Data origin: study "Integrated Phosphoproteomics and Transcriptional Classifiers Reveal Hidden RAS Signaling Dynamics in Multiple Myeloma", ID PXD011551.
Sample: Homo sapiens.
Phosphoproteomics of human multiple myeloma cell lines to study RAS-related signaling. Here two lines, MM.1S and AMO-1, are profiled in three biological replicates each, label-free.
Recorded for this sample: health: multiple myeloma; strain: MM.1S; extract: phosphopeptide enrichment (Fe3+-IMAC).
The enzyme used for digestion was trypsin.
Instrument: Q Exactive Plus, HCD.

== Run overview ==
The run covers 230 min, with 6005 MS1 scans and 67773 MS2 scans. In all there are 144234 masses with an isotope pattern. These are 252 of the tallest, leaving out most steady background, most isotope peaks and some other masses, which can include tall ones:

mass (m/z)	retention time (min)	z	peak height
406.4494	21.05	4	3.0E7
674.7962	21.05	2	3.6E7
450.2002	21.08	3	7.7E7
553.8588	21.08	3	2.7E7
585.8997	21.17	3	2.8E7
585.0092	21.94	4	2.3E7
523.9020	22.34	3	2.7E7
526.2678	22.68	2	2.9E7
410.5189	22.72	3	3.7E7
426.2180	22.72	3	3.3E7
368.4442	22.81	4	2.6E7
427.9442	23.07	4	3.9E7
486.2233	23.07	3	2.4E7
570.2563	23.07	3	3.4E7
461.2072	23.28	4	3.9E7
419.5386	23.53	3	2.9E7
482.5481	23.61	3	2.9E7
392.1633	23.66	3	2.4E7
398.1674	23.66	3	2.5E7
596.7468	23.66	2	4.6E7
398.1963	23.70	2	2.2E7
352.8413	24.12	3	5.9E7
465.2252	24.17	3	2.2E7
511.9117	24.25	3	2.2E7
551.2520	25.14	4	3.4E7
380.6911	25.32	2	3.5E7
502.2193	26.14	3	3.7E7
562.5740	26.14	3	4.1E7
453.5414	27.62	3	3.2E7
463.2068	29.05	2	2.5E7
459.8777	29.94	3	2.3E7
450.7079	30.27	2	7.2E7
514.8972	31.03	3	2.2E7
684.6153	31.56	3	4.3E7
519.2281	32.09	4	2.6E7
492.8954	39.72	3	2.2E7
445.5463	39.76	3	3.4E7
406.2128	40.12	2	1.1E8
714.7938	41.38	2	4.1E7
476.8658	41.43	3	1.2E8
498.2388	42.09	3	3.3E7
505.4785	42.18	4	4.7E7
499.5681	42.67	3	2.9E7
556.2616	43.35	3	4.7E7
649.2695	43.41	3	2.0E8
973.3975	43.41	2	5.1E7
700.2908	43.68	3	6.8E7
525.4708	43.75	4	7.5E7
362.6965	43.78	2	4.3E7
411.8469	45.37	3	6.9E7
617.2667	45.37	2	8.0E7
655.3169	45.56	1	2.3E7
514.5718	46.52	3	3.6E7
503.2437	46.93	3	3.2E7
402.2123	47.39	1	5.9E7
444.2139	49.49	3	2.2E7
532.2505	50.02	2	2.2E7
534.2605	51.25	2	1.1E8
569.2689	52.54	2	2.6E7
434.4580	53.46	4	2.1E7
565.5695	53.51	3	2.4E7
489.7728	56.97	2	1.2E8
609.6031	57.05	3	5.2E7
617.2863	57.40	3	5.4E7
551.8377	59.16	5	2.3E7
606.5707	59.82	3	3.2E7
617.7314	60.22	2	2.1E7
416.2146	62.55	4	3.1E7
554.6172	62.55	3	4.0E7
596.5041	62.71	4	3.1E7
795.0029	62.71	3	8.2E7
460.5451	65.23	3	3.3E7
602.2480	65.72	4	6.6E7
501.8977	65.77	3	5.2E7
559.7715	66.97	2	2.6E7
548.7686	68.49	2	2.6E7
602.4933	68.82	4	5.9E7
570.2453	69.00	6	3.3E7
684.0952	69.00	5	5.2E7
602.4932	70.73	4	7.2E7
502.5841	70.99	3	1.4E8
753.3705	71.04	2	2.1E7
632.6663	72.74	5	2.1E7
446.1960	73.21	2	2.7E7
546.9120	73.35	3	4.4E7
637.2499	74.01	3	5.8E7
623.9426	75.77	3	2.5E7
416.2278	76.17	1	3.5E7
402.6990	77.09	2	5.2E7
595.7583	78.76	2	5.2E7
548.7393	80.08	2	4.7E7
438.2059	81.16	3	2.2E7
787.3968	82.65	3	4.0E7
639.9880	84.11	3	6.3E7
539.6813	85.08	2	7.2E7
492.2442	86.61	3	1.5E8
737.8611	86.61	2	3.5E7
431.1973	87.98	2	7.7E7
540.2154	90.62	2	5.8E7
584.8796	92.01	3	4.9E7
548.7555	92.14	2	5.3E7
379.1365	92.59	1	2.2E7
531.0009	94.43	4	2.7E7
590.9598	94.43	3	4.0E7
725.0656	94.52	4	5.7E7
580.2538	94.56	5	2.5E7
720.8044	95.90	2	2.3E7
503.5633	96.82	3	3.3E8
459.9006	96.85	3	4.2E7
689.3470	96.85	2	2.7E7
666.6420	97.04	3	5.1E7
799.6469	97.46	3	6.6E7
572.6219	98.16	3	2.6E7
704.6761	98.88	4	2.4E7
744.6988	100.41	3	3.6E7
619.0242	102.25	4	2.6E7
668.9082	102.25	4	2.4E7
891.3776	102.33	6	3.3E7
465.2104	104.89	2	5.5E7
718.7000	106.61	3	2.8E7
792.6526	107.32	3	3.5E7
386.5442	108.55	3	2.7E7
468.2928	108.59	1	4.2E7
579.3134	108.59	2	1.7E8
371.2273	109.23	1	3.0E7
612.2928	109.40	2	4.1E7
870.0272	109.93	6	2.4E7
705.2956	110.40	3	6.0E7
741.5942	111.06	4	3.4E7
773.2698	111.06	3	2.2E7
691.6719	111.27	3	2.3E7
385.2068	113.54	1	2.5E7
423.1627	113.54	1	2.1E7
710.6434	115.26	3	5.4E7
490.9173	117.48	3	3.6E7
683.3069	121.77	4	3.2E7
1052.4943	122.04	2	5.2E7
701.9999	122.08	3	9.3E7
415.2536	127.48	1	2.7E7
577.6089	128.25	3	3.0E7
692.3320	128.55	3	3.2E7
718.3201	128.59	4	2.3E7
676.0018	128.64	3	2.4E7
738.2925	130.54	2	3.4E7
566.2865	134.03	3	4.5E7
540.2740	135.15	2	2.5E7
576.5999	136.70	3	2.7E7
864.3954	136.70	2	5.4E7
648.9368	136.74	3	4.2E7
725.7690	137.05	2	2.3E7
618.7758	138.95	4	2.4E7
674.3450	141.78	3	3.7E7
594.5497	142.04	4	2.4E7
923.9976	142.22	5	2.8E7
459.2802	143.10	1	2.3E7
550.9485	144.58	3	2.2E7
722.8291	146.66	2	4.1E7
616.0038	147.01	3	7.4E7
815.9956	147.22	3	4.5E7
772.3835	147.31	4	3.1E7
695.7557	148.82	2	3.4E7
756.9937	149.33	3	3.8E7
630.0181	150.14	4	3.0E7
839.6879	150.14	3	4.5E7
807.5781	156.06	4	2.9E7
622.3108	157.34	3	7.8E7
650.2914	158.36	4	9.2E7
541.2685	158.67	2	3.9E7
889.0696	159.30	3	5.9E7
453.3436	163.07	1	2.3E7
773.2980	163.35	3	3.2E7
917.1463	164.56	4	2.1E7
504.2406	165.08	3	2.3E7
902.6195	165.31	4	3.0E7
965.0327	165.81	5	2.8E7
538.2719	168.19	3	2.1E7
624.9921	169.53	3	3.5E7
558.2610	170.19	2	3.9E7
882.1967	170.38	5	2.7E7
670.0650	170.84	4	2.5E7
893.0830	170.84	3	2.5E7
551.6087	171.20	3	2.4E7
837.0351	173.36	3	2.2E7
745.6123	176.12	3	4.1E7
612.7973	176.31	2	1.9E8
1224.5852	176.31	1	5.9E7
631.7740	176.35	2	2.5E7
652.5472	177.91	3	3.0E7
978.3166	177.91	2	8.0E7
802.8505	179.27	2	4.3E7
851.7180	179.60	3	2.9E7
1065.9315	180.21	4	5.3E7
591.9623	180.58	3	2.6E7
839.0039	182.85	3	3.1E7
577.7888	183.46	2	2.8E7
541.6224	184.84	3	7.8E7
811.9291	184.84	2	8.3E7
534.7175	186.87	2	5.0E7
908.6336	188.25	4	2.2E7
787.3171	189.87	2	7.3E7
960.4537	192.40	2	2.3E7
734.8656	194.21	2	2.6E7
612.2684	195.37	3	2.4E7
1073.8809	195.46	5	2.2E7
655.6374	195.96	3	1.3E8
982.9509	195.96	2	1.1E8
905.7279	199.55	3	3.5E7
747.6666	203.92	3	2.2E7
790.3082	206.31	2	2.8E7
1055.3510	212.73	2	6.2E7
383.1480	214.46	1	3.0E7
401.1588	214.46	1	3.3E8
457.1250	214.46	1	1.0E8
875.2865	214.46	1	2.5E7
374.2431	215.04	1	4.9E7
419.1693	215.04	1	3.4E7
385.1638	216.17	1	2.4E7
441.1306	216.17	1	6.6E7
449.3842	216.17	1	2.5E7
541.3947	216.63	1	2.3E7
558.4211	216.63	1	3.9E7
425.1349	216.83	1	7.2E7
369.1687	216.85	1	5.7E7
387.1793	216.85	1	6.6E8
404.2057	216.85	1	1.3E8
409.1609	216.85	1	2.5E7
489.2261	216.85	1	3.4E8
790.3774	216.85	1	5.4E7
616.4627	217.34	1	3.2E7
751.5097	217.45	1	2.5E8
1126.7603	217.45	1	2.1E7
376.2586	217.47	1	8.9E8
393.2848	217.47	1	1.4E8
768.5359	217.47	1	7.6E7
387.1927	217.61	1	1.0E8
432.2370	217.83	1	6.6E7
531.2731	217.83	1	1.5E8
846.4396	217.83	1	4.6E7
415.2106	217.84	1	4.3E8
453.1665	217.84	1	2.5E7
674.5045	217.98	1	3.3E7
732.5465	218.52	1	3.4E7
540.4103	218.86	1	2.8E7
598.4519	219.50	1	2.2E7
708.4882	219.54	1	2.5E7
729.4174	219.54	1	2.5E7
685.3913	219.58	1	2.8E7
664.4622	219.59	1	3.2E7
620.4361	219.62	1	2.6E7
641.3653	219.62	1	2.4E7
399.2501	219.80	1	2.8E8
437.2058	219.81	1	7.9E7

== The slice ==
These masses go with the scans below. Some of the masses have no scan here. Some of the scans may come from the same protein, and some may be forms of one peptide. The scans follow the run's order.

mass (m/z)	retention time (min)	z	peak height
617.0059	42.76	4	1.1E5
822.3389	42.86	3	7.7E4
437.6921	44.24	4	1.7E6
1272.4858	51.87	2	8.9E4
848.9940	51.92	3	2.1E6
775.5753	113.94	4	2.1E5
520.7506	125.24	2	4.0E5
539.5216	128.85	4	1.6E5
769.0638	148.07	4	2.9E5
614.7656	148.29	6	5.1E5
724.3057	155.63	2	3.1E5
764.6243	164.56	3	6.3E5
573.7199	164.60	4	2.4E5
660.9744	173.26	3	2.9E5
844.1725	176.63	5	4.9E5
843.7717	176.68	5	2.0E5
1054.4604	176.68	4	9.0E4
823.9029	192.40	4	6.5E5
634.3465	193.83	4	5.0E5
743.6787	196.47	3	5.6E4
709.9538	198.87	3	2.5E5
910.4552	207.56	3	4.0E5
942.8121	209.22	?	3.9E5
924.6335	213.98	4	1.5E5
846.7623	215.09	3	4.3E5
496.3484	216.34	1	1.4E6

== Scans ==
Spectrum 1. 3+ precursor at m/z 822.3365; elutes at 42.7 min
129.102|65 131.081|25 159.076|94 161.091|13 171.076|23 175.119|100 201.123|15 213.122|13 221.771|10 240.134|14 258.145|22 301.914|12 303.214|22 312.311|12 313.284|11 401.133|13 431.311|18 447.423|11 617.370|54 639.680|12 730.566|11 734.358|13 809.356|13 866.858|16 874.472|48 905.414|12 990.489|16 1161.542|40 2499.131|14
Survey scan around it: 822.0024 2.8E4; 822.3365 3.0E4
Interpretation: TGVTSTSDS(ph)EEEGDDQEGEKKR isolated at M+1 [fairly high, 90%]
Protein: PC4 and SFRS1-interacting protein (PSIP1, O75475)
Labelled peaks: {"131.081": "a2+", "159.076": "b2+", "175.119": "y1+", "201.123": "int(VT)", "240.134": "b3-H2O+", "258.145": "b3+", "303.214": "y2+", "431.311": "y3+", "617.370": "y5+", "809.356": "y14-H3PO4++", "866.858": "y15-H3PO4++", "874.472": "y7+", "1161.542": "y10+"}

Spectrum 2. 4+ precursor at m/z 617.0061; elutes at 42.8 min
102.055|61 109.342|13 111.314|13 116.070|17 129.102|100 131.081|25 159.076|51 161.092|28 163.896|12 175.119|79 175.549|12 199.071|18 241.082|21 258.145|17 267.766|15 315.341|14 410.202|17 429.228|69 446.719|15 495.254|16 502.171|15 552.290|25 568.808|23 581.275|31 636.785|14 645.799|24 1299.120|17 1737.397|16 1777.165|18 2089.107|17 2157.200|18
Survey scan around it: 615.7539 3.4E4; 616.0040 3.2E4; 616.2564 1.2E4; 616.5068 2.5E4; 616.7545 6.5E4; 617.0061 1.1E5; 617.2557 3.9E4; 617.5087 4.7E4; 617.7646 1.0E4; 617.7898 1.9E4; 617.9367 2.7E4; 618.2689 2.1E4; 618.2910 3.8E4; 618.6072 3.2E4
Interpretation: TGVTSTS(ph)DSEEEGDDQEGEKKR isolated at M+1 [very low, 25%]; TGVTSTSDS(ph)EEEGDDQEGEKKR isolated at M+1 [very low, 20%]; TGVTS(ph)TSDSEEEGDDQEGEKKR isolated at M+1 [very low, 20%]; TGVTST(ph)SDSEEEGDDQEGEKKR isolated at M+1 [very low, 15%]
Too few site-determining ions to place the modification firmly.
Protein: PC4 and SFRS1-interacting protein (PSIP1, O75475), if the peptide is right
Labelled peaks (best match): {"102.055": "immonium E", "131.081": "a2+", "159.076": "b2+", "175.119": "y1+", "258.145": "b3+", "429.228": "y7-NH3++", "495.254": "y8++", "581.275": "y10++", "645.799": "y11++"}

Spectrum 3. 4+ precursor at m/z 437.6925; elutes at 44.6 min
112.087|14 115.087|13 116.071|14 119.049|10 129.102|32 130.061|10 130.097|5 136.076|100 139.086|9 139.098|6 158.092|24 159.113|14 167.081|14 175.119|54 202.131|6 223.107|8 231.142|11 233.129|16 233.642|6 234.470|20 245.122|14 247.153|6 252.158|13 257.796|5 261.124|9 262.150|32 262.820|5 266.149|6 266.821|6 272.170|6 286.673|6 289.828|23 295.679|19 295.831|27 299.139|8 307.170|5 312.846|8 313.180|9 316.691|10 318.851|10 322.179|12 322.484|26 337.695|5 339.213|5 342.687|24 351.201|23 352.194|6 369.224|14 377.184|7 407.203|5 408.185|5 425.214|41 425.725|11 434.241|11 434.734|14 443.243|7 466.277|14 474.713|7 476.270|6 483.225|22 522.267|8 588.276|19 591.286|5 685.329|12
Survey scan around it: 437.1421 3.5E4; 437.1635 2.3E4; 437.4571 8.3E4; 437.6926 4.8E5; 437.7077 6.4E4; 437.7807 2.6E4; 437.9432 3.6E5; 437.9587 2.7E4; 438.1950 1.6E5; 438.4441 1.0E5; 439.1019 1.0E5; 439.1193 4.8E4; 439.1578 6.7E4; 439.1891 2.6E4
Interpretation: T(ph)PVVESARPNS(ph)TSSR [very low, 10%]; T(ph)PVVES(ph)ARPNSTSSR [very low, 5%]; TPVVESARPNS(ph)TS(ph)SR [very low, 5%]; T(ph)PVVESARPNSTS(ph)SR [very low, 5%]
Too few site-determining ions to place the modification firmly.
Protein: Autism susceptibility gene 2 protein (AUTS2, Q8WXX7), if the peptide is right
Labelled peaks (best match): {"112.087": "immonium R-NH3", "158.092": "y1-NH3+", "175.119": "y1+", "245.122": "y2-NH3+", "262.150": "y2+"}

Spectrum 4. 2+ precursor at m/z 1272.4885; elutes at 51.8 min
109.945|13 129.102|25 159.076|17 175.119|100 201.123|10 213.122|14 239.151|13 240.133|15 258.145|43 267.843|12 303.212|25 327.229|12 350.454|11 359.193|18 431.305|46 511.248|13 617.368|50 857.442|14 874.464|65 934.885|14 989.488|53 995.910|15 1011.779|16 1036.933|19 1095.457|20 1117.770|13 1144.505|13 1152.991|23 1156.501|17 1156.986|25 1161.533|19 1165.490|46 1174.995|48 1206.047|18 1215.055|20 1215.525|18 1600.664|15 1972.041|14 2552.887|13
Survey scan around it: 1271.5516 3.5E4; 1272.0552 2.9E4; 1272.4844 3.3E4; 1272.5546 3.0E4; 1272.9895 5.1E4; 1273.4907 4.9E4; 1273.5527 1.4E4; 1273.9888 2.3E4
Interpretation: TGVTS(ph)TSDS(ph)EEEGDDQEGEKKR [very low, 20%]; TGVTSTS(ph)DS(ph)EEEGDDQEGEKKR [very low, 15%]; TGVTS(ph)TS(ph)DSEEEGDDQEGEKKR [very low, 15%]; TGVTST(ph)S(ph)DSEEEGDDQEGEKKR [very low, 10%]
Too few site-determining ions to place the modification firmly.
Protein: PC4 and SFRS1-interacting protein (PSIP1, O75475), if the peptide is right
Labelled peaks (best match): {"159.076": "b2+", "175.119": "y1+", "201.123": "int(VT)", "240.133": "b3-H2O+", "258.145": "b3+", "303.212": "y2+", "359.193": "b4+", "431.305": "y3+", "617.368": "y5+", "857.442": "y7-NH3+", "874.464": "y7+", "989.488": "y8+", "1144.505": "y10-NH3+", "1161.533": "y10+"}

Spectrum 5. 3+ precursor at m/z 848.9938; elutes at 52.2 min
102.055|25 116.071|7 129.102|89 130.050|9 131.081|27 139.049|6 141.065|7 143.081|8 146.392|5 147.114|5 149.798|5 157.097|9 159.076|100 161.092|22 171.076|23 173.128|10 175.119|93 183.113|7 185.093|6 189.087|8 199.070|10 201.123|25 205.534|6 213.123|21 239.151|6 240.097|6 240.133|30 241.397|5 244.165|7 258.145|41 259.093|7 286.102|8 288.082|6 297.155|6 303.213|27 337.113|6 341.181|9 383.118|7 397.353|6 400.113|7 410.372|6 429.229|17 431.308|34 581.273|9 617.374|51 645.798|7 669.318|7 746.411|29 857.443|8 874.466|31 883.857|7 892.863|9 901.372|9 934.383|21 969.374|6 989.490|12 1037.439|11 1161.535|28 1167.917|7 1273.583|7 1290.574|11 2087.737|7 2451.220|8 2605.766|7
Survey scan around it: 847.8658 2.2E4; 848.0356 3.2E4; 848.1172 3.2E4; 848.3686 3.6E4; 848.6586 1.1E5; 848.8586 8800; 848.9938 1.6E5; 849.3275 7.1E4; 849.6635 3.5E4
Interpretation: TGVTSTS(ph)DS(ph)EEEGDDQEGEKKR isolated at M+1 [very low, 25%]; TGVTST(ph)S(ph)DSEEEGDDQEGEKKR isolated at M+1 [very low, 20%]; TGVTS(ph)TS(ph)DSEEEGDDQEGEKKR isolated at M+1 [very low, 15%]; TGVTST(ph)SDS(ph)EEEGDDQEGEKKR isolated at M+1 [very low, 10%]
Too few site-determining ions to place the modification firmly.
Protein: PC4 and SFRS1-interacting protein (PSIP1, O75475), if the peptide is right
Labelled peaks (best match): {"102.055": "immonium E", "129.102": "int(GV-CO)", "131.081": "a2+", "141.065": "b2-H2O+", "157.097": "int(GV)", "159.076": "b2+", "161.092": "int(TS-CO)", "171.076": "int(TS-H2O)", "173.128": "int(VT-CO)", "175.119": "y1+", "183.113": "int(VT-H2O)", "189.087": "int(TS)", "201.123": "int(VT)", "240.133": "b3-H2O+", "258.145": "b3+", "259.093": "int(EE)", "288.082": "int(GDD)", "303.213": "y2+", "341.181": "b4-H2O+", "429.229": "y7-NH3++", "431.308": "y3+", "581.273": "y10++", "617.374": "y5+", "645.798": "y11++", "746.411": "y6+", "857.443": "y7-NH3+", "874.466": "y7+", "989.490": "y8+", "1161.535": "y10+", "1273.583": "y11-NH3+", "1290.574": "y11+"}

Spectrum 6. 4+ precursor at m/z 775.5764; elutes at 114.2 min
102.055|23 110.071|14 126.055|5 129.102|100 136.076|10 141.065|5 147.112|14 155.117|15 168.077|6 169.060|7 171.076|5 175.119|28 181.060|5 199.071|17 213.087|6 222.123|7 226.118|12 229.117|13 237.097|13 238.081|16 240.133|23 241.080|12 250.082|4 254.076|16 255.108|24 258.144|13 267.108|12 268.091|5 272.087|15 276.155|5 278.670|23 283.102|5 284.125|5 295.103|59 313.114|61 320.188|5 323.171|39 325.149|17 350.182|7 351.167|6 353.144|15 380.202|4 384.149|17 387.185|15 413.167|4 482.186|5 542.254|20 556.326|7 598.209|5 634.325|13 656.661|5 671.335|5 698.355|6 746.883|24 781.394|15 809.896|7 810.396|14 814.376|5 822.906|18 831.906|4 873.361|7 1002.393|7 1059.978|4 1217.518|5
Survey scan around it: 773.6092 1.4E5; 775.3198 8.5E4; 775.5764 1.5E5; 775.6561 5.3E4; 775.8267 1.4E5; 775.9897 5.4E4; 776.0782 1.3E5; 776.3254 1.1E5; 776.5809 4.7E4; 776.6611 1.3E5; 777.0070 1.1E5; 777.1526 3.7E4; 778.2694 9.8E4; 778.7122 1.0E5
Interpretation: (pyro)-QSNASS(ph)DVEVEEKETSVSKEDTDHEEK [low, 50%]; (pyro)-QSNAS(ph)SDVEVEEKETSVSKEDTDHEEK [very low, 15%]; (pyro)-QSNASSDVEVEEKETS(ph)VSKEDTDHEEK [very low, 15%]; (pyro)-QSNASSDVEVEEKET(ph)SVSKEDTDHEEK [very low, 5%]
Too few site-determining ions to place the modification firmly.
Protein: PC4 and SFRS1-interacting protein (PSIP1, O75475)
Labelled peaks (best match): {"102.055": "immonium E", "110.071": "immonium H", "129.102": "y1-H2O+", "147.112": "y1+", "171.076": "a2+", "181.060": "b2-H2O+", "199.071": "b2+", "258.144": "y2-H2O+", "276.155": "y2+", "295.103": "b3-H2O+", "313.114": "b3+", "384.149": "b4+", "387.185": "y3-H2O+", "542.254": "y4+", "873.361": "y7+", "1002.393": "y8+", "1059.978": "y18++", "1217.518": "y10+"}

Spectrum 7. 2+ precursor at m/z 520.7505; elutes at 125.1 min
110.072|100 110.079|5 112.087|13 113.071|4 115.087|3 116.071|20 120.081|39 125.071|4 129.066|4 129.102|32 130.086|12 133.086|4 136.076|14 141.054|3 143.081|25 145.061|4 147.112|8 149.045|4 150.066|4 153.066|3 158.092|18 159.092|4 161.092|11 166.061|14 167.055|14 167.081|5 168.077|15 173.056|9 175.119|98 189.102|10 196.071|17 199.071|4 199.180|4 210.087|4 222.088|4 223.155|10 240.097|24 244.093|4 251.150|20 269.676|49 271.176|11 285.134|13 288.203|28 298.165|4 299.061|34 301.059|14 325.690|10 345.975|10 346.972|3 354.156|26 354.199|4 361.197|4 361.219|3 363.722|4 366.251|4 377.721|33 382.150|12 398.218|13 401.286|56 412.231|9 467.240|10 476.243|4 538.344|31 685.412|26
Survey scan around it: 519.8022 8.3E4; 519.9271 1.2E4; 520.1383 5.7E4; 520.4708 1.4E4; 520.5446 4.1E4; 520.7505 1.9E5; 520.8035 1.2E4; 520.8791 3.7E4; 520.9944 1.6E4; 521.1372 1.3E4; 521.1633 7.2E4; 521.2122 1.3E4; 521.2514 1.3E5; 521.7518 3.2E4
Interpretation: TSS(ph)FHLLR [medium, 80%]; T(ph)SSFHLLR [very low, 15%]
Too few site-determining ions to place the modification firmly.
Protein: Proline-rich protein 12 (PRR12, Q9ULL5)
Labelled peaks (best match): {"110.072": "immonium H", "112.087": "immonium R-NH3", "120.081": "immonium F", "158.092": "y1-NH3+", "161.092": "a2+", "175.119": "y1+", "223.155": "int(HL-CO)", "251.150": "int(HL)", "269.676": "y4++", "271.176": "y2-NH3+", "285.134": "int(FH)", "288.203": "y2+", "377.721": "y6-H3PO4++", "398.218": "int(FHL)", "401.286": "y3+", "538.344": "y4+", "685.412": "y5+"}

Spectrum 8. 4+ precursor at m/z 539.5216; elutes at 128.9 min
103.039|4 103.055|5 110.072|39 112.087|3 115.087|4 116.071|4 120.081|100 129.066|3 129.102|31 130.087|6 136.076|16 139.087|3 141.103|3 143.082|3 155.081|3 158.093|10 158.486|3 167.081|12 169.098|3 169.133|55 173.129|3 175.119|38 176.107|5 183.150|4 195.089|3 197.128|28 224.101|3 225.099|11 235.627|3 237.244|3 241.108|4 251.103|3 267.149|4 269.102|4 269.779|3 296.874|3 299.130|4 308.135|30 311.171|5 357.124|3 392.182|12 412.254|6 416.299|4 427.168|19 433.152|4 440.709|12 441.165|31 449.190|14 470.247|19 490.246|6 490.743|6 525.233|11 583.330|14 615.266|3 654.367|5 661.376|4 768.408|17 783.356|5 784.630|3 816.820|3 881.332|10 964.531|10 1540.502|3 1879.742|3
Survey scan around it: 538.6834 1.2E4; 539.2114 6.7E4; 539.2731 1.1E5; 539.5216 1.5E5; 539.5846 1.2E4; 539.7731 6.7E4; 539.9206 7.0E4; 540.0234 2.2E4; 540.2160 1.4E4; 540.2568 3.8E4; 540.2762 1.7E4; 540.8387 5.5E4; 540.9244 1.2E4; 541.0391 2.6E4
Interpretation: HSSHPS(ph)PAPVLPVNALGHTR isolated at M+1 [high, 98%]
Protein: Autism susceptibility gene 2 protein (AUTS2, Q8WXX7)
Labelled peaks: {"110.072": "immonium H", "112.087": "immonium R-NH3", "141.103": "int(PA-CO)", "158.093": "y1-NH3+", "169.098": "int(PA)", "169.133": "int(PV-CO)", "175.119": "y1+", "195.089": "int(GH)", "197.128": "int(PV)", "225.099": "b2+", "235.627": "y4++", "308.135": "b6-H3PO4++", "311.171": "int(PVN)", "357.124": "b6++", "392.182": "b8-H3PO4++", "440.709": "b9-H3PO4++", "441.165": "b8++", "449.190": "b4+", "470.247": "y4+", "490.246": "b10-H3PO4++", "490.743": "b10-H3PO4++ M+1", "583.330": "y5+", "615.266": "b6-H3PO4+", "654.367": "y6+", "768.408": "y7+", "783.356": "b8-H3PO4+", "881.332": "b8+", "964.531": "y9+"}

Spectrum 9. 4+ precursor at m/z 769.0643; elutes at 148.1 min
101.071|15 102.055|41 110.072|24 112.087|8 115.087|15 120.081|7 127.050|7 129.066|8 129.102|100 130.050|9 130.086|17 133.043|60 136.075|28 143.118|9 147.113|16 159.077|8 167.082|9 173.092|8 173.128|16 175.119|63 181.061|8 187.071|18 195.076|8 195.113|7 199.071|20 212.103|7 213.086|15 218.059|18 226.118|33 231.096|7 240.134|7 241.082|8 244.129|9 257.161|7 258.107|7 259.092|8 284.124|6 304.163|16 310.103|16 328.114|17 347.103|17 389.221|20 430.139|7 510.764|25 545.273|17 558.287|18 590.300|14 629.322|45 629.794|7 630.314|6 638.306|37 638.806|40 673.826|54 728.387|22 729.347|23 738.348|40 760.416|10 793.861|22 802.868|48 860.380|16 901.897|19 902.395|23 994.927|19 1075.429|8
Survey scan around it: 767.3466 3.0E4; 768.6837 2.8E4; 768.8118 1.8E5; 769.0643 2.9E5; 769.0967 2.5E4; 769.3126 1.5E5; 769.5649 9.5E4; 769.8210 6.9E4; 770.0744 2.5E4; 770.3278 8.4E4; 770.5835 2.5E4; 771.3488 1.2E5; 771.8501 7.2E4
Interpretation: KQETAAVC(cam)GET(ph)DEEAGES(ph)GGEGIFRER isolated at M+1 [high, 99%]
Protein: Proline-rich protein 12 (PRR12, Q9ULL5)
Labelled peaks: {"101.071": "immonium Q", "102.055": "immonium E", "112.087": "immonium R-NH3", "120.081": "immonium F", "133.043": "immonium C(cam)", "175.119": "y1+", "240.134": "b2-NH3+", "244.129": "b4++", "257.161": "b2+", "258.107": "int(EAG)", "304.163": "y2+", "347.103": "int(C(cam)GE)", "389.221": "y6++", "510.764": "y9++", "545.273": "y10-H3PO4++", "558.287": "b5+", "590.300": "y4-NH3+", "629.322": "b6+", "638.306": "y12-H3PO4++", "638.806": "y12-H3PO4++ M+1", "673.826": "y13-H3PO4++", "728.387": "b7+", "738.348": "y14-H3PO4++", "760.416": "y6-NH3+", "802.868": "y15-H3PO4++", "860.380": "y16-H3PO4++"}

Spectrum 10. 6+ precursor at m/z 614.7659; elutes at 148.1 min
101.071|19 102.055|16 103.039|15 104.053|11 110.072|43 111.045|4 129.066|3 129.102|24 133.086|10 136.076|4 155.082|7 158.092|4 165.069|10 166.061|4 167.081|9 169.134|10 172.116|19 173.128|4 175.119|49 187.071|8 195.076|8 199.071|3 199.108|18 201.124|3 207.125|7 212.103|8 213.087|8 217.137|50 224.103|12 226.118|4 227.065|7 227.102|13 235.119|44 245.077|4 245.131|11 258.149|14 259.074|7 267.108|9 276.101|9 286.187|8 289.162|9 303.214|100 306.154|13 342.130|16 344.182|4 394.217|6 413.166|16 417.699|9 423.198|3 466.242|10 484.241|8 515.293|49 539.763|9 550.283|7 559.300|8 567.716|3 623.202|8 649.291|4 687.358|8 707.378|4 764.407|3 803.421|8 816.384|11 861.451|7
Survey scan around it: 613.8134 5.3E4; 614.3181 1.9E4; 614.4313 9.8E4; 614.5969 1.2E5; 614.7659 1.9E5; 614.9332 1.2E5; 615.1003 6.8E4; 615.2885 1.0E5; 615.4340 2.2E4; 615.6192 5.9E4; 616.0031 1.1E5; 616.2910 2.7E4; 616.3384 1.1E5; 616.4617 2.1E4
Interpretation: MLPHAPGVQM(ox)QAIPEDAVHEDS(ph)GDEDGEDPDKR isolated at M+2 [fairly high, 90%]
Protein: Histone deacetylase 2 (HDAC2, Q92769)
Labelled peaks: {"101.071": "immonium Q", "102.055": "immonium E", "104.053": "immonium M", "110.072": "immonium H", "155.082": "int(PG)", "158.092": "y1-NH3+", "175.119": "y1+", "187.071": "int(DA)", "199.108": "int(PE-CO)", "207.125": "int(PH-CO)", "213.087": "int(DP)", "217.137": "a2+", "226.118": "int(APG)", "227.065": "int(ED-H2O)", "227.102": "int(PE)", "235.119": "int(PH)", "245.077": "int(ED)", "245.131": "b2+", "258.149": "y4++", "267.108": "int(HE)", "276.101": "int(QM(ox))", "286.187": "y2-NH3+", "303.214": "y2+", "306.154": "int(PHA)", "342.130": "int(PED)", "413.166": "int(PEDA)", "423.198": "int(DAVH)", "466.242": "b9++", "515.293": "y4+", "539.763": "b10++", "550.283": "b5+", "559.300": "int(PHAPGV)", "649.291": "int(PEDAVH)", "803.421": "b8+", "816.384": "y7+"}

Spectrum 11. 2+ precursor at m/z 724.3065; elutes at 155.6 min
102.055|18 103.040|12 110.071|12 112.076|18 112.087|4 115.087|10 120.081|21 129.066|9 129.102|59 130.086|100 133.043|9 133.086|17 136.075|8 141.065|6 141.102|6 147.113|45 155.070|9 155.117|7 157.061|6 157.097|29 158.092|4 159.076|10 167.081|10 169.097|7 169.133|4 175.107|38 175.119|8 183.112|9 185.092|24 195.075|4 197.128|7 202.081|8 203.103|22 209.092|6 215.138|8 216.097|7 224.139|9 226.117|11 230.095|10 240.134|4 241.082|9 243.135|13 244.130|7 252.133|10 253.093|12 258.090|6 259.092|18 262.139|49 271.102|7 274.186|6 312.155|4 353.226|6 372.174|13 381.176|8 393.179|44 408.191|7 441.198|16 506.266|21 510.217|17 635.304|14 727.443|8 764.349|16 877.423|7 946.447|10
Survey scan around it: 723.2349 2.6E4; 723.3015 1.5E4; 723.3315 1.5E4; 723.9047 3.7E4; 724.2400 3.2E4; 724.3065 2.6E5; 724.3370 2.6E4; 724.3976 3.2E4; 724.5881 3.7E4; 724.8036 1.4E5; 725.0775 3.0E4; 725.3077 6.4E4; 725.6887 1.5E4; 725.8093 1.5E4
Interpretation: TTNSS(ph)LEEIMDK [medium, 65%]; TTNS(ph)SLEEIMDK [very low, 30%]
Too few site-determining ions to place the modification firmly.
Protein: Intermembrane lipid transfer protein VPS13C (VPS13C, Q709C8)
Labelled peaks (best match): {"102.055": "immonium E", "129.102": "y1-H2O+", "130.086": "y1-NH3+", "147.113": "y1+", "175.107": "a2+", "185.092": "b2-H2O+", "202.081": "int(NS)", "203.103": "b2+", "215.138": "int(LE-CO)", "216.097": "int(TN)", "241.082": "int(EE-H2O)", "243.135": "int(LE)", "244.130": "y2-H2O+", "259.092": "int(EE)", "262.139": "y2+", "372.174": "int(LEE)", "393.179": "y3+", "506.266": "y4+", "635.304": "y5+", "764.349": "y6+", "877.423": "y7+", "946.447": "y8-H3PO4+"}

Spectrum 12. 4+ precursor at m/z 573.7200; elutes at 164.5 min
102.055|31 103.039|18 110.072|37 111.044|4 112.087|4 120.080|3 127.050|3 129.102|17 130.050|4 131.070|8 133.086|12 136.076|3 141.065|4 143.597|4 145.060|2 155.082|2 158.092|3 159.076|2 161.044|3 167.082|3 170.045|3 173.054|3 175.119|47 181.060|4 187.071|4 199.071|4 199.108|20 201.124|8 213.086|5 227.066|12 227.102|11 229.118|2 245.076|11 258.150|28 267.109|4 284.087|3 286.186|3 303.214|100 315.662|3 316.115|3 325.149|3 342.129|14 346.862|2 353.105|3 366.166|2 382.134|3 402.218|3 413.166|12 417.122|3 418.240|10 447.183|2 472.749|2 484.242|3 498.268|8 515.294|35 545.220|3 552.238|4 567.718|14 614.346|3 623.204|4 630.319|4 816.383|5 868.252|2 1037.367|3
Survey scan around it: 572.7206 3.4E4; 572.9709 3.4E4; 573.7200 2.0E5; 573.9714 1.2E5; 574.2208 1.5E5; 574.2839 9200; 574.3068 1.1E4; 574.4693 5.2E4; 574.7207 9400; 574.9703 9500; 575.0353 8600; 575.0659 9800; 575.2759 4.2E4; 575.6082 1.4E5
Interpretation: PEDAVHEDS(ph)GDEDGEDPDKR [high, 99%]
Protein: Histone deacetylase 2 (HDAC2, Q92769)
Labelled peaks: {"102.055": "immonium E", "110.072": "immonium H", "112.087": "immonium R-NH3", "143.597": "y2-NH3++", "145.060": "int(GD-CO)", "158.092": "y1-NH3+", "159.076": "int(DA-CO)", "173.054": "int(GD)", "175.119": "y1+", "187.071": "int(DA)", "199.108": "a2+", "213.086": "int(DP)", "227.066": "int(ED-H2O)", "227.102": "b2+", "245.076": "int(ED)", "258.150": "y4++", "267.109": "int(HE)", "286.186": "y2-NH3+", "303.214": "y2+", "315.662": "y5++", "316.115": "int(EDA)", "325.149": "b6++", "342.129": "b3+", "382.134": "int(HED)", "413.166": "b4+", "417.122": "int(GDED)", "418.240": "y3+", "447.183": "b8++", "498.268": "y4-NH3+", "515.294": "y4+", "567.718": "b11-H3PO4++", "630.319": "y5+", "816.383": "y7+"}

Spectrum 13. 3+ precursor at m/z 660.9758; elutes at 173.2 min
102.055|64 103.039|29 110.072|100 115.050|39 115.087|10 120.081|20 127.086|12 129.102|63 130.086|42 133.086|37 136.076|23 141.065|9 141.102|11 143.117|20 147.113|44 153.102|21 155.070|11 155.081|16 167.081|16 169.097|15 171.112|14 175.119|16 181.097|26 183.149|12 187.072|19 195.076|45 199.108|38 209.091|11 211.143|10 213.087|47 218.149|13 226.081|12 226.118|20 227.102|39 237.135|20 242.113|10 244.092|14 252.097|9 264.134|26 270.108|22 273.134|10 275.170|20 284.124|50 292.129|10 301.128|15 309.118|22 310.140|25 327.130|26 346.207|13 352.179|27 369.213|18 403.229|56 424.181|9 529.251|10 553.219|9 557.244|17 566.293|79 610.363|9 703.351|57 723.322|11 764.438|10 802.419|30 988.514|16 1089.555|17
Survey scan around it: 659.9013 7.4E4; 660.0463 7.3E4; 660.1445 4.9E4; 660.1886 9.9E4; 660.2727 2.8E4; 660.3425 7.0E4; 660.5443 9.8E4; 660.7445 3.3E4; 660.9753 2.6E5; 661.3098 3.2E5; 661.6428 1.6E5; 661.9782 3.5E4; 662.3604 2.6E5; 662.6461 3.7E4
Interpretation: GGET(ph)PEGLATSVVHYGAGAK [fairly high, 95%]
Protein: Proline-rich protein 12 (PRR12, Q9ULL5)
Labelled peaks: {"102.055": "immonium E", "110.072": "immonium H", "115.050": "b2+", "129.102": "y1-H2O+", "130.086": "y1-NH3+", "136.076": "immonium Y", "143.117": "int(GL-CO)", "147.113": "y1+", "171.112": "int(GL)", "187.072": "int(GE)", "199.108": "int(PE-CO)", "209.091": "int(PE-H2O)", "218.149": "y2+", "226.081": "b3-H2O+", "227.102": "int(PE)", "237.135": "int(VH)", "244.092": "b3+", "273.134": "int(HY-CO)", "275.170": "y3+", "284.124": "int(PEG)", "292.129": "int(YGA)", "301.128": "int(HY)", "327.130": "b4-H3PO4+", "346.207": "y4+", "352.179": "y7++", "403.229": "y5+", "424.181": "b5-H3PO4+", "553.219": "b6-H3PO4+", "566.293": "y6+", "703.351": "y7+", "723.322": "b8-H3PO4+", "802.419": "y8+", "988.514": "y10+"}

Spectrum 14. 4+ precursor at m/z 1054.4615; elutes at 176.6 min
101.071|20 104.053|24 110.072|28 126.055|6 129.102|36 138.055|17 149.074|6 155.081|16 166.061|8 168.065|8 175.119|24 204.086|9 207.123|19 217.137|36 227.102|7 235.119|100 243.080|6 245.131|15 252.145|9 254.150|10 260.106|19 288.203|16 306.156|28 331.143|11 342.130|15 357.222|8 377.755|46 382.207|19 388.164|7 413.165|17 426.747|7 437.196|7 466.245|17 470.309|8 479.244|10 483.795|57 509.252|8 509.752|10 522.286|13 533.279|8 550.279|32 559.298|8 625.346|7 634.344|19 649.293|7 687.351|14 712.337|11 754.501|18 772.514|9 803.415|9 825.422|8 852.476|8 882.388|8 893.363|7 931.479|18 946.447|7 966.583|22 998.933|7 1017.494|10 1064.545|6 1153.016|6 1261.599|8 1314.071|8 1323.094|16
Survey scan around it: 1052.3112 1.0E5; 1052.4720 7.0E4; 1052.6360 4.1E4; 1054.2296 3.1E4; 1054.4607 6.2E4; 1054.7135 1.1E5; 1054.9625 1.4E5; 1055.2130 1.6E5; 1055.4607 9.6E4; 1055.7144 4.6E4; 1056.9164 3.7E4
Interpretation: MLPHAPGVQMQAIPEDAVHEDS(ph)GDEDGEDPDKRIS(ph)IR [fairly high, 90%]
Protein: Histone deacetylase 2 (HDAC2, Q92769)
Labelled peaks: {"101.071": "immonium Q", "104.053": "immonium M", "110.072": "immonium H", "155.081": "int(PG)", "175.119": "y1+", "207.123": "int(PH-CO)", "217.137": "a2+", "227.102": "int(PE)", "235.119": "int(PH)", "245.131": "b2+", "254.150": "int(PGV)", "260.106": "int(QM)", "288.203": "y2+", "306.156": "int(PHA)", "331.143": "int(MQA)", "342.130": "int(PED)", "357.222": "y3-H3PO4+", "377.755": "y6-H3PO4++", "382.207": "int(PGVQ)", "388.164": "int(QMQ)", "413.165": "int(PEDA)", "426.747": "y6++", "437.196": "y3-H2O+", "466.245": "b9++", "470.309": "y4-H3PO4+", "479.244": "b4+", "483.795": "y8-H3PO4++", "522.286": "a5+", "550.279": "b5+", "559.298": "int(PHAPGV)", "634.344": "y11-H3PO4++", "649.293": "int(PEDAVH)", "754.501": "y6-H3PO4+", "803.415": "b8+", "852.476": "y6+", "882.388": "y15-H2O++", "931.479": "b9+", "966.583": "y8-H3PO4+", "1064.545": "y8+", "1261.599": "b12+"}

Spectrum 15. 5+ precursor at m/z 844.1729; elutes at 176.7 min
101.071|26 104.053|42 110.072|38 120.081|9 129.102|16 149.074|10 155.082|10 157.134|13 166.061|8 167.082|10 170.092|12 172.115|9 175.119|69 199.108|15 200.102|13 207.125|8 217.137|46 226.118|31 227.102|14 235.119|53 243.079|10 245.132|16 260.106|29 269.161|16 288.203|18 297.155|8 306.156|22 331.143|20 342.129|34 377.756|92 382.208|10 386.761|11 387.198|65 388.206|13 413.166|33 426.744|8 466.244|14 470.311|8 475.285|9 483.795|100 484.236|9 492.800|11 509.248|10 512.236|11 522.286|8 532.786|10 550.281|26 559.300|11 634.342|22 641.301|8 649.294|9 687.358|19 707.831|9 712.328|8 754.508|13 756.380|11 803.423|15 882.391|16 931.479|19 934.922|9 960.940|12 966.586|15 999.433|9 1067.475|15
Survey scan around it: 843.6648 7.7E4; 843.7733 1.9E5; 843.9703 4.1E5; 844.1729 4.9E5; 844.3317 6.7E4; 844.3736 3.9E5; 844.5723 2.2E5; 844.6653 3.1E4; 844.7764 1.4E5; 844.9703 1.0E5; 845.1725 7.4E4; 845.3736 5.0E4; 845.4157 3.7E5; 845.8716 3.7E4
Interpretation: MLPHAPGVQMQAIPEDAVHEDS(ph)GDEDGEDPDKRIS(ph)IR isolated at M+2 [fairly high, 90%]
Protein: Histone deacetylase 2 (HDAC2, Q92769)
Labelled peaks: {"101.071": "immonium Q", "104.053": "immonium M", "110.072": "immonium H", "155.082": "int(PG)", "175.119": "y1+", "199.108": "int(PE-CO)", "200.102": "int(QA)", "207.125": "int(PH-CO)", "217.137": "a2+", "226.118": "int(APG)", "227.102": "int(PE)", "235.119": "int(PH)", "245.132": "b2+", "260.106": "int(QM)", "288.203": "y2+", "306.156": "int(PHA)", "331.143": "int(MQA)", "342.129": "int(PED)", "377.756": "y6-H3PO4++", "382.208": "int(PGVQ)", "413.166": "int(PEDA)", "426.744": "y6++", "466.244": "b9++", "470.311": "y4-H3PO4+", "483.795": "y8-H3PO4++", "512.236": "int(PEDAV)", "522.286": "a5+", "532.786": "y8++", "550.281": "b5+", "559.300": "int(PHAPGV)", "634.342": "y11-H3PO4++", "649.294": "int(PEDAVH)", "754.508": "y6-H3PO4+", "756.380": "y13-H3PO4++", "803.423": "b8+", "931.479": "b9+", "966.586": "y8-H3PO4+"}

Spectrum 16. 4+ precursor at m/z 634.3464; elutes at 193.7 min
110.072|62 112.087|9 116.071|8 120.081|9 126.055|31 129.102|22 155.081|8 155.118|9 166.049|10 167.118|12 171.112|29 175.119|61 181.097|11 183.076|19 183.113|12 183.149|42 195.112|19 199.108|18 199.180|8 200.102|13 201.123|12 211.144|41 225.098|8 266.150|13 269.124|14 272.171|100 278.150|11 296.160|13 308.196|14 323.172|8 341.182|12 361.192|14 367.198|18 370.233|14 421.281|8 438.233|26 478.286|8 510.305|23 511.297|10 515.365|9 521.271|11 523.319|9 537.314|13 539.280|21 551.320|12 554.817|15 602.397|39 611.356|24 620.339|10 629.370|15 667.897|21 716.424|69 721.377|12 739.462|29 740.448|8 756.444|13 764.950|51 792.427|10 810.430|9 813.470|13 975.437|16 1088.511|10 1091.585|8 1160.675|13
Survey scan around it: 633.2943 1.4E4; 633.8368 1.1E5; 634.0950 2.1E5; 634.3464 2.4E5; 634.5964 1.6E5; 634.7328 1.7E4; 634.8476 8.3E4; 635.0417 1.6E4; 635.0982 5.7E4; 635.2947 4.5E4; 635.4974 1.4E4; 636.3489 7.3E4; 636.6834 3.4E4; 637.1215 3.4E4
Interpretation: TPPTAALSAPPPLISTLGGRPVS(ph)PR isolated at M+1 [medium, 80%]
Protein: Autism susceptibility gene 2 protein (AUTS2, Q8WXX7), if the peptide is right
Labelled peaks: {"112.087": "immonium R-NH3", "167.118": "int(PP-CO)", "171.112": "a2+", "175.119": "y1+", "181.097": "b2-H2O+", "183.113": "int(LS-H2O)", "183.149": "int(PL-CO)", "195.112": "int(PP)", "199.108": "b2+", "201.123": "int(LS)", "211.144": "int(PL)", "266.150": "int(APP)", "272.171": "y2+", "278.150": "b3-H2O+", "296.160": "b3+", "308.196": "int(PPL)", "341.182": "int(PTAA)", "367.198": "int(PPTA)", "421.281": "int(PPLI)", "438.233": "int(PPTAA)", "511.297": "y10-H3PO4++", "521.271": "b6-H2O+", "537.314": "y5-H3PO4+", "539.280": "b6+", "551.320": "int(PPTAAL)", "554.817": "y11-H3PO4++", "611.356": "y12-H3PO4++", "667.897": "y13-H3PO4++", "716.424": "y14-H3PO4++", "764.950": "y15-H3PO4++", "792.427": "b9-H2O+", "810.430": "b9+", "813.470": "y16-H3PO4++"}

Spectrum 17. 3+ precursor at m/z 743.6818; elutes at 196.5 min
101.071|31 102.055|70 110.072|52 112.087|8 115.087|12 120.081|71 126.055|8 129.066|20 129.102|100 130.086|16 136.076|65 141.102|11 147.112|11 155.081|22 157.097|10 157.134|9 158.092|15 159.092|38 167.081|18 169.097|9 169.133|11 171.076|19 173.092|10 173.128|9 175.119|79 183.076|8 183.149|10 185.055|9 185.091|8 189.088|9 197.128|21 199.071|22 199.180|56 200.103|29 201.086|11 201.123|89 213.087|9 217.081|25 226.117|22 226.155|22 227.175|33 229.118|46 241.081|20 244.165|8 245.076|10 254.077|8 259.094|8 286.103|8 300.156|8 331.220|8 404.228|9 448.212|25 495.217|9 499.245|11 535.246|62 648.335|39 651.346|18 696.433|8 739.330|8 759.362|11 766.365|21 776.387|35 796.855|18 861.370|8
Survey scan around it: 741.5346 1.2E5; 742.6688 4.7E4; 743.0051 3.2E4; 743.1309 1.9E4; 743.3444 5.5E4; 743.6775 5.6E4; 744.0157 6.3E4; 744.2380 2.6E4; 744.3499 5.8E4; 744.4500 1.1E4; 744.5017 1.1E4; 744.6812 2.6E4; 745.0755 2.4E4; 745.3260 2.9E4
Interpretation: DLAQAVLSDSES(ph)GVQLSGSER isolated at M+1 [low, 60%]; DLAQAVLSDS(ph)ESGVQLSGSER isolated at M+1 [very low, 15%]; DLAQAVLS(ph)DSESGVQLSGSER isolated at M+1 [very low, 10%]
Too few site-determining ions to place the modification firmly.
Protein: Rootletin (CROCC, Q5TZA2)
Labelled peaks (best match): {"101.071": "immonium Q", "102.055": "immonium E", "112.087": "immonium R-NH3", "158.092": "y1-NH3+", "175.119": "y1+", "201.123": "a2+", "229.118": "b2+", "300.156": "b3+", "448.212": "y4+", "499.245": "b5+", "535.246": "y5+", "648.335": "y6+", "759.362": "y7-NH3+", "776.387": "y7+"}

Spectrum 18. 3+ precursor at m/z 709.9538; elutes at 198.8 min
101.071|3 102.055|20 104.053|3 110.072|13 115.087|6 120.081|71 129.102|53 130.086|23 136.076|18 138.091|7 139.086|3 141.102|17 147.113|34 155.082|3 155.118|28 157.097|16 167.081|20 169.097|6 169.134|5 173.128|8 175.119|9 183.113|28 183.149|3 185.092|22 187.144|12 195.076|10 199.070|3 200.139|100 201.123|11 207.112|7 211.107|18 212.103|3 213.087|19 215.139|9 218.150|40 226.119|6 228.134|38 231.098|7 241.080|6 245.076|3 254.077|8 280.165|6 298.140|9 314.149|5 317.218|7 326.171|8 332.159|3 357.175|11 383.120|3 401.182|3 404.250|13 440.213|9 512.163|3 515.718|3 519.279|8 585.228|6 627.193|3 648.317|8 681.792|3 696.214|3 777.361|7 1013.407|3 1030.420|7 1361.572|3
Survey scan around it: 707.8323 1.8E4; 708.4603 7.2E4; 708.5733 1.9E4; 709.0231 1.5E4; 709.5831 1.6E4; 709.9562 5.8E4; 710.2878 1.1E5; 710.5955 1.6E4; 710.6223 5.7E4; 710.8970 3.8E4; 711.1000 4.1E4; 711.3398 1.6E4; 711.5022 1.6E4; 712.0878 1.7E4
Interpretation: NLETLPS(ph)FSS(ph)DEEDSVAK [very low, 20%]; NLETLPS(ph)FS(ph)SDEEDSVAK [very low, 20%]; NLET(ph)LPSFS(ph)SDEEDSVAK [very low, 20%]; NLETLPSFS(ph)S(ph)DEEDSVAK [very low, 15%]
Too few site-determining ions to place the modification firmly.
Protein: Proline-rich protein 12 (PRR12, Q9ULL5), if the peptide is right
Labelled peaks (best match): {"102.055": "immonium E", "120.081": "immonium F", "129.102": "y1-H2O+", "130.086": "y1-NH3+", "147.113": "y1+", "187.144": "int(TL-CO)", "200.139": "a2+", "201.123": "y2-NH3+", "211.107": "b2-NH3+", "213.087": "int(ET-H2O)", "215.139": "int(TL)", "218.150": "y2+", "228.134": "b2+", "231.098": "int(ET)", "245.076": "int(DE)", "317.218": "y3+", "357.175": "b3+", "404.250": "y4+", "440.213": "b4-H2O+", "519.279": "y5+", "648.317": "y6+", "777.361": "y7+"}

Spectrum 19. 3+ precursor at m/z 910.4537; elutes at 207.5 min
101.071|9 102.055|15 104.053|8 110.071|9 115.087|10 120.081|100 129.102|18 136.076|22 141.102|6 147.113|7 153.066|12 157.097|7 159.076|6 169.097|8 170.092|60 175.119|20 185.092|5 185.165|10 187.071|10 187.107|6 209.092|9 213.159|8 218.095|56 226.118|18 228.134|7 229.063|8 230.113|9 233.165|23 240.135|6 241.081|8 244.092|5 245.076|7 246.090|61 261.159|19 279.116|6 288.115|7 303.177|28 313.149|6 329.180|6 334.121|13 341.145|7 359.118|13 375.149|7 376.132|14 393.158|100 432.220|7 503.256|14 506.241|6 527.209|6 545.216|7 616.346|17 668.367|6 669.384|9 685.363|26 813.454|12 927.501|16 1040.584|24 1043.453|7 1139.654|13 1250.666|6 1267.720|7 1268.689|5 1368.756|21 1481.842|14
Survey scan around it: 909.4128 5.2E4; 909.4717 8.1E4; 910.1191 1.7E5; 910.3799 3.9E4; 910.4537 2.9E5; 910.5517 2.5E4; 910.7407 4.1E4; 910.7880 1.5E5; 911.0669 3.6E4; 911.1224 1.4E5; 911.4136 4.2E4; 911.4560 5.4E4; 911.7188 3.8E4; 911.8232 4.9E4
Interpretation: NMFLVGEGDSVITQVLNKS(ph)LAEQR isolated at M+1 [high, 99%]
Protein: PC4 and SFRS1-interacting protein (PSIP1, O75475)
Labelled peaks: {"101.071": "immonium Q", "102.055": "immonium E", "104.053": "immonium M", "120.081": "immonium F", "129.102": "int(VG-CO)", "157.097": "int(VG)", "159.076": "int(GE-CO)", "169.097": "int(SV-H2O)", "175.119": "y1+", "185.165": "int(LV-CO)", "187.071": "int(GE)", "187.107": "int(SV)", "213.159": "int(LV)", "218.095": "a2+", "228.134": "int(QV)", "229.063": "b2-NH3+", "230.113": "int(TQ)", "233.165": "int(FL-CO)", "244.092": "int(GEG)", "246.090": "b2+", "261.159": "int(FL)", "279.116": "int(MF)", "303.177": "y2+", "329.180": "int(TQV)", "359.118": "int(GEGD)", "375.149": "b3-H2O+", "376.132": "b3-NH3+", "393.158": "b3+", "432.220": "y3+", "503.256": "y4+", "506.241": "b4+", "616.346": "y5+", "685.363": "y6-H3PO4+", "813.454": "y7-H3PO4+", "927.501": "y8-H3PO4+", "1040.584": "y9-H3PO4+", "1139.654": "y10-H3PO4+", "1267.720": "y11-H3PO4+", "1368.756": "y12-H3PO4+", "1481.842": "y13-H3PO4+"}

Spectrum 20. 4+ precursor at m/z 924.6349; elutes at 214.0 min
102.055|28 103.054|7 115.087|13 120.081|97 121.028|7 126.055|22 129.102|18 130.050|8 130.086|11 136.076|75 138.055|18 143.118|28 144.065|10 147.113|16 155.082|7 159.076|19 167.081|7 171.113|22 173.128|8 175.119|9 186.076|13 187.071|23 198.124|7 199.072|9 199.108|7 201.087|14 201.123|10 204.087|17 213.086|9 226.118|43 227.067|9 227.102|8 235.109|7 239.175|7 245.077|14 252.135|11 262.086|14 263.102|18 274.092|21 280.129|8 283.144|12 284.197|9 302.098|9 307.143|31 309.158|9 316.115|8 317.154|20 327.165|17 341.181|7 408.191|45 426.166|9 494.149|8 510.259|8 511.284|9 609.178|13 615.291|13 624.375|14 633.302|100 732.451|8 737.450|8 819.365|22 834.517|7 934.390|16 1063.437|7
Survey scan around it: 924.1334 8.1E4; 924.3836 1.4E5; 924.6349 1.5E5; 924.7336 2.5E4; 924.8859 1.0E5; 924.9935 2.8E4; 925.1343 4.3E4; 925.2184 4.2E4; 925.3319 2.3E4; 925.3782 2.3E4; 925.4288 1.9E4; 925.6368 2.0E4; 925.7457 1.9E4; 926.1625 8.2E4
Interpretation: GLLGTS(ph)LLLDTVES(ph)ESDDEYFDAEDGEPQTC(cam)K isolated at M+2 [very low, 15%]; GLLGTS(ph)LLLDTVESES(ph)DDEYFDAEDGEPQTC(cam)K isolated at M+2 [very low, 15%]; GLLGTS(ph)LLLDT(ph)VESESDDEYFDAEDGEPQTC(cam)K isolated at M+2 [very low, 10%]; GLLGTS(ph)LLLDTVESESDDEY(ph)FDAEDGEPQTC(cam)K isolated at M+2 [very low, 10%]
Too few site-determining ions to place the modification firmly.
Protein: Intermembrane lipid transfer protein VPS13C (VPS13C, Q709C8), if the peptide is right
Labelled peaks (best match): {"102.055": "immonium E", "120.081": "immonium F", "129.102": "y1-H2O+", "130.086": "y1-NH3+", "136.076": "immonium Y", "143.118": "a2+", "147.113": "y1+", "159.076": "int(GT)", "171.113": "b2+", "173.128": "int(TV-CO)", "187.071": "int(DA)", "198.124": "int(PQ-CO)", "199.108": "int(EP-CO)", "201.087": "int(AE)", "201.123": "int(TV)", "226.118": "int(PQ)", "227.067": "int(DE-H2O)", "227.102": "int(EP)", "235.109": "int(FD-CO)", "245.077": "int(DE)", "262.086": "int(TC(cam))", "263.102": "int(FD)", "284.197": "b3+", "302.098": "int(EDG)", "307.143": "y2+", "309.158": "int(PQT-H2O)", "316.115": "int(DAE)", "317.154": "y5++", "327.165": "int(PQT)", "408.191": "y3+", "426.166": "int(YFD)", "511.284": "b6-H3PO4+", "615.291": "y5-H2O+", "624.375": "b7-H3PO4+", "633.302": "y5+", "737.450": "b8-H3PO4+", "819.365": "y7+", "934.390": "y8+", "1063.437": "y9+"}

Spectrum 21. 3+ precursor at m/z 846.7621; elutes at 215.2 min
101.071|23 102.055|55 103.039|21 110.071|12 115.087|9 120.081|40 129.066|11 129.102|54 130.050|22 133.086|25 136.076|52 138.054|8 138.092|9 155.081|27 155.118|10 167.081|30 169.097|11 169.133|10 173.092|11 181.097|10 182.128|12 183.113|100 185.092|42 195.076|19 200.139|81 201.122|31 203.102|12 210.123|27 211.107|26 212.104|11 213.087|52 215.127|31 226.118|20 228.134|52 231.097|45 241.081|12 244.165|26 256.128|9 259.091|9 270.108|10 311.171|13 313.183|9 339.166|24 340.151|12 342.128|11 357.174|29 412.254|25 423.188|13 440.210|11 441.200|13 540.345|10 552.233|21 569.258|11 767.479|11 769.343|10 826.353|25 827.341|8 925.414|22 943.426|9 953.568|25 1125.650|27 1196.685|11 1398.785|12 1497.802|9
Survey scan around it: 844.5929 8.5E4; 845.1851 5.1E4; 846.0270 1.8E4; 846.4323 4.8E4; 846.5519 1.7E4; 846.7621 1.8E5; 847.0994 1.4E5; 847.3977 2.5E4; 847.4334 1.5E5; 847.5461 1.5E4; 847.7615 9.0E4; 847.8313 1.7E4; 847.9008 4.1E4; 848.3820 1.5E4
Interpretation: QVETEEAGVVTTATASVNLKVS(ph)PK [high, 99%]
Protein: PC4 and SFRS1-interacting protein (PSIP1, O75475)
Labelled peaks: {"101.071": "a1+", "102.055": "immonium E", "129.102": "y1-H2O+", "200.139": "a2+", "210.123": "b2-H2O+", "211.107": "b2-NH3+", "228.134": "b2+", "244.165": "y2+", "313.183": "y3-H3PO4+", "339.166": "b3-H2O+", "340.151": "b3-NH3+", "357.174": "b3+", "412.254": "y4-H3PO4+", "440.210": "b4-H2O+", "441.200": "b4-NH3+", "540.345": "y5-H3PO4+", "569.258": "b5-H2O+", "767.479": "y7-H3PO4+", "769.343": "b7-H2O+", "826.353": "b8-H2O+", "827.341": "b8-NH3+", "925.414": "b9-H2O+", "943.426": "b9+", "953.568": "y9-H3PO4+", "1125.650": "y11-H3PO4+", "1196.685": "y12-H3PO4+", "1398.785": "y14-H3PO4+"}

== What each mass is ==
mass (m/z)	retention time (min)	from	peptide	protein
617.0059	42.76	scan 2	TGVTSTS(ph)DSEEEGDDQEGEKKR isolated at M+1 (only a guess)	PSIP1, if the peptide is right
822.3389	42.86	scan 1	TGVTSTSDS(ph)EEEGDDQEGEKKR isolated at M+1	PSIP1
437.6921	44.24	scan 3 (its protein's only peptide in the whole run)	T(ph)PVVESARPNS(ph)TSSR (only a guess)	AUTS2, if the peptide is right (rests on one peptide)
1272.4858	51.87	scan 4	TGVTS(ph)TSDS(ph)EEEGDDQEGEKKR (only a guess)	PSIP1, if the peptide is right
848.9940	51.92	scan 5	TGVTSTS(ph)DS(ph)EEEGDDQEGEKKR isolated at M+1 (only a guess)	PSIP1, if the peptide is right
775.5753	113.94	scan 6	(pyro)-QSNASS(ph)DVEVEEKETSVSKEDTDHEEK (site uncertain)	PSIP1
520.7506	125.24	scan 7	TSS(ph)FHLLR (site uncertain)	PRR12
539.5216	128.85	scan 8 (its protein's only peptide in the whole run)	HSSHPS(ph)PAPVLPVNALGHTR isolated at M+1	AUTS2 (rests on one peptide)
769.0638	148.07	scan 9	KQETAAVC(cam)GET(ph)DEEAGES(ph)GGEGIFRER isolated at M+1	PRR12
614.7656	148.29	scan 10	MLPHAPGVQM(ox)QAIPEDAVHEDS(ph)GDEDGEDPDKR isolated at M+2	HDAC2
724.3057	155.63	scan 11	TTNSS(ph)LEEIMDK (site uncertain)	VPS13C
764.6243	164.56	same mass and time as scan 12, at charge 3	PEDAVHEDS(ph)GDEDGEDPDKR	HDAC2
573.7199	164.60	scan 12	PEDAVHEDS(ph)GDEDGEDPDKR	HDAC2
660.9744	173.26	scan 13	GGET(ph)PEGLATSVVHYGAGAK	PRR12
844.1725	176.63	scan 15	MLPHAPGVQMQAIPEDAVHEDS(ph)GDEDGEDPDKRIS(ph)IR isolated at M+2	HDAC2
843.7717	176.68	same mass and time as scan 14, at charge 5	MLPHAPGVQMQAIPEDAVHEDS(ph)GDEDGEDPDKRIS(ph)IR	HDAC2
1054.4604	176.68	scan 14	MLPHAPGVQMQAIPEDAVHEDS(ph)GDEDGEDPDKRIS(ph)IR	HDAC2
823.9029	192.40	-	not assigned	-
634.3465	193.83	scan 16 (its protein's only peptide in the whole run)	TPPTAALSAPPPLISTLGGRPVS(ph)PR isolated at M+1 (uncertain)	AUTS2, if the peptide is right (rests on one peptide)
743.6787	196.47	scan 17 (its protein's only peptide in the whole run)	DLAQAVLSDSES(ph)GVQLSGSER isolated at M+1 (site uncertain)	CROCC (rests on one peptide)
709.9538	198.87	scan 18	NLETLPS(ph)FSS(ph)DEEDSVAK (only a guess)	PRR12, if the peptide is right
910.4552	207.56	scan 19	NMFLVGEGDSVITQVLNKS(ph)LAEQR isolated at M+1	PSIP1
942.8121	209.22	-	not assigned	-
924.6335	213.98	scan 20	GLLGTS(ph)LLLDTVES(ph)ESDDEYFDAEDGEPQTC(cam)K isolated at M+2 (only a guess)	VPS13C, if the peptide is right
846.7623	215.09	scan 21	QVETEEAGVVTTATASVNLKVS(ph)PK	PSIP1
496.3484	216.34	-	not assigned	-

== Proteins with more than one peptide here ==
- Scans 1, 6, 19 and 21: 4 peptides of PC4 and SFRS1-interacting protein (PSIP1, O75475). These scans cover residues 101-127, 156-179, 267-288 and 425-448 of its 530 residues. Scans 2, 4 and 5 may belong here too.
- Scans 7, 9 and 13: 3 peptides of Proline-rich protein 12 (PRR12, Q9ULL5). These scans cover residues 735-754, 1075-1082 and 1551-1577 of its 2036 residues. Scan 18 may belong here too.
- Scans 10, 12, 14 and 15: 3 peptides of Histone deacetylase 2 (HDAC2, Q92769). These scans cover residues 373-409 of its 488 residues.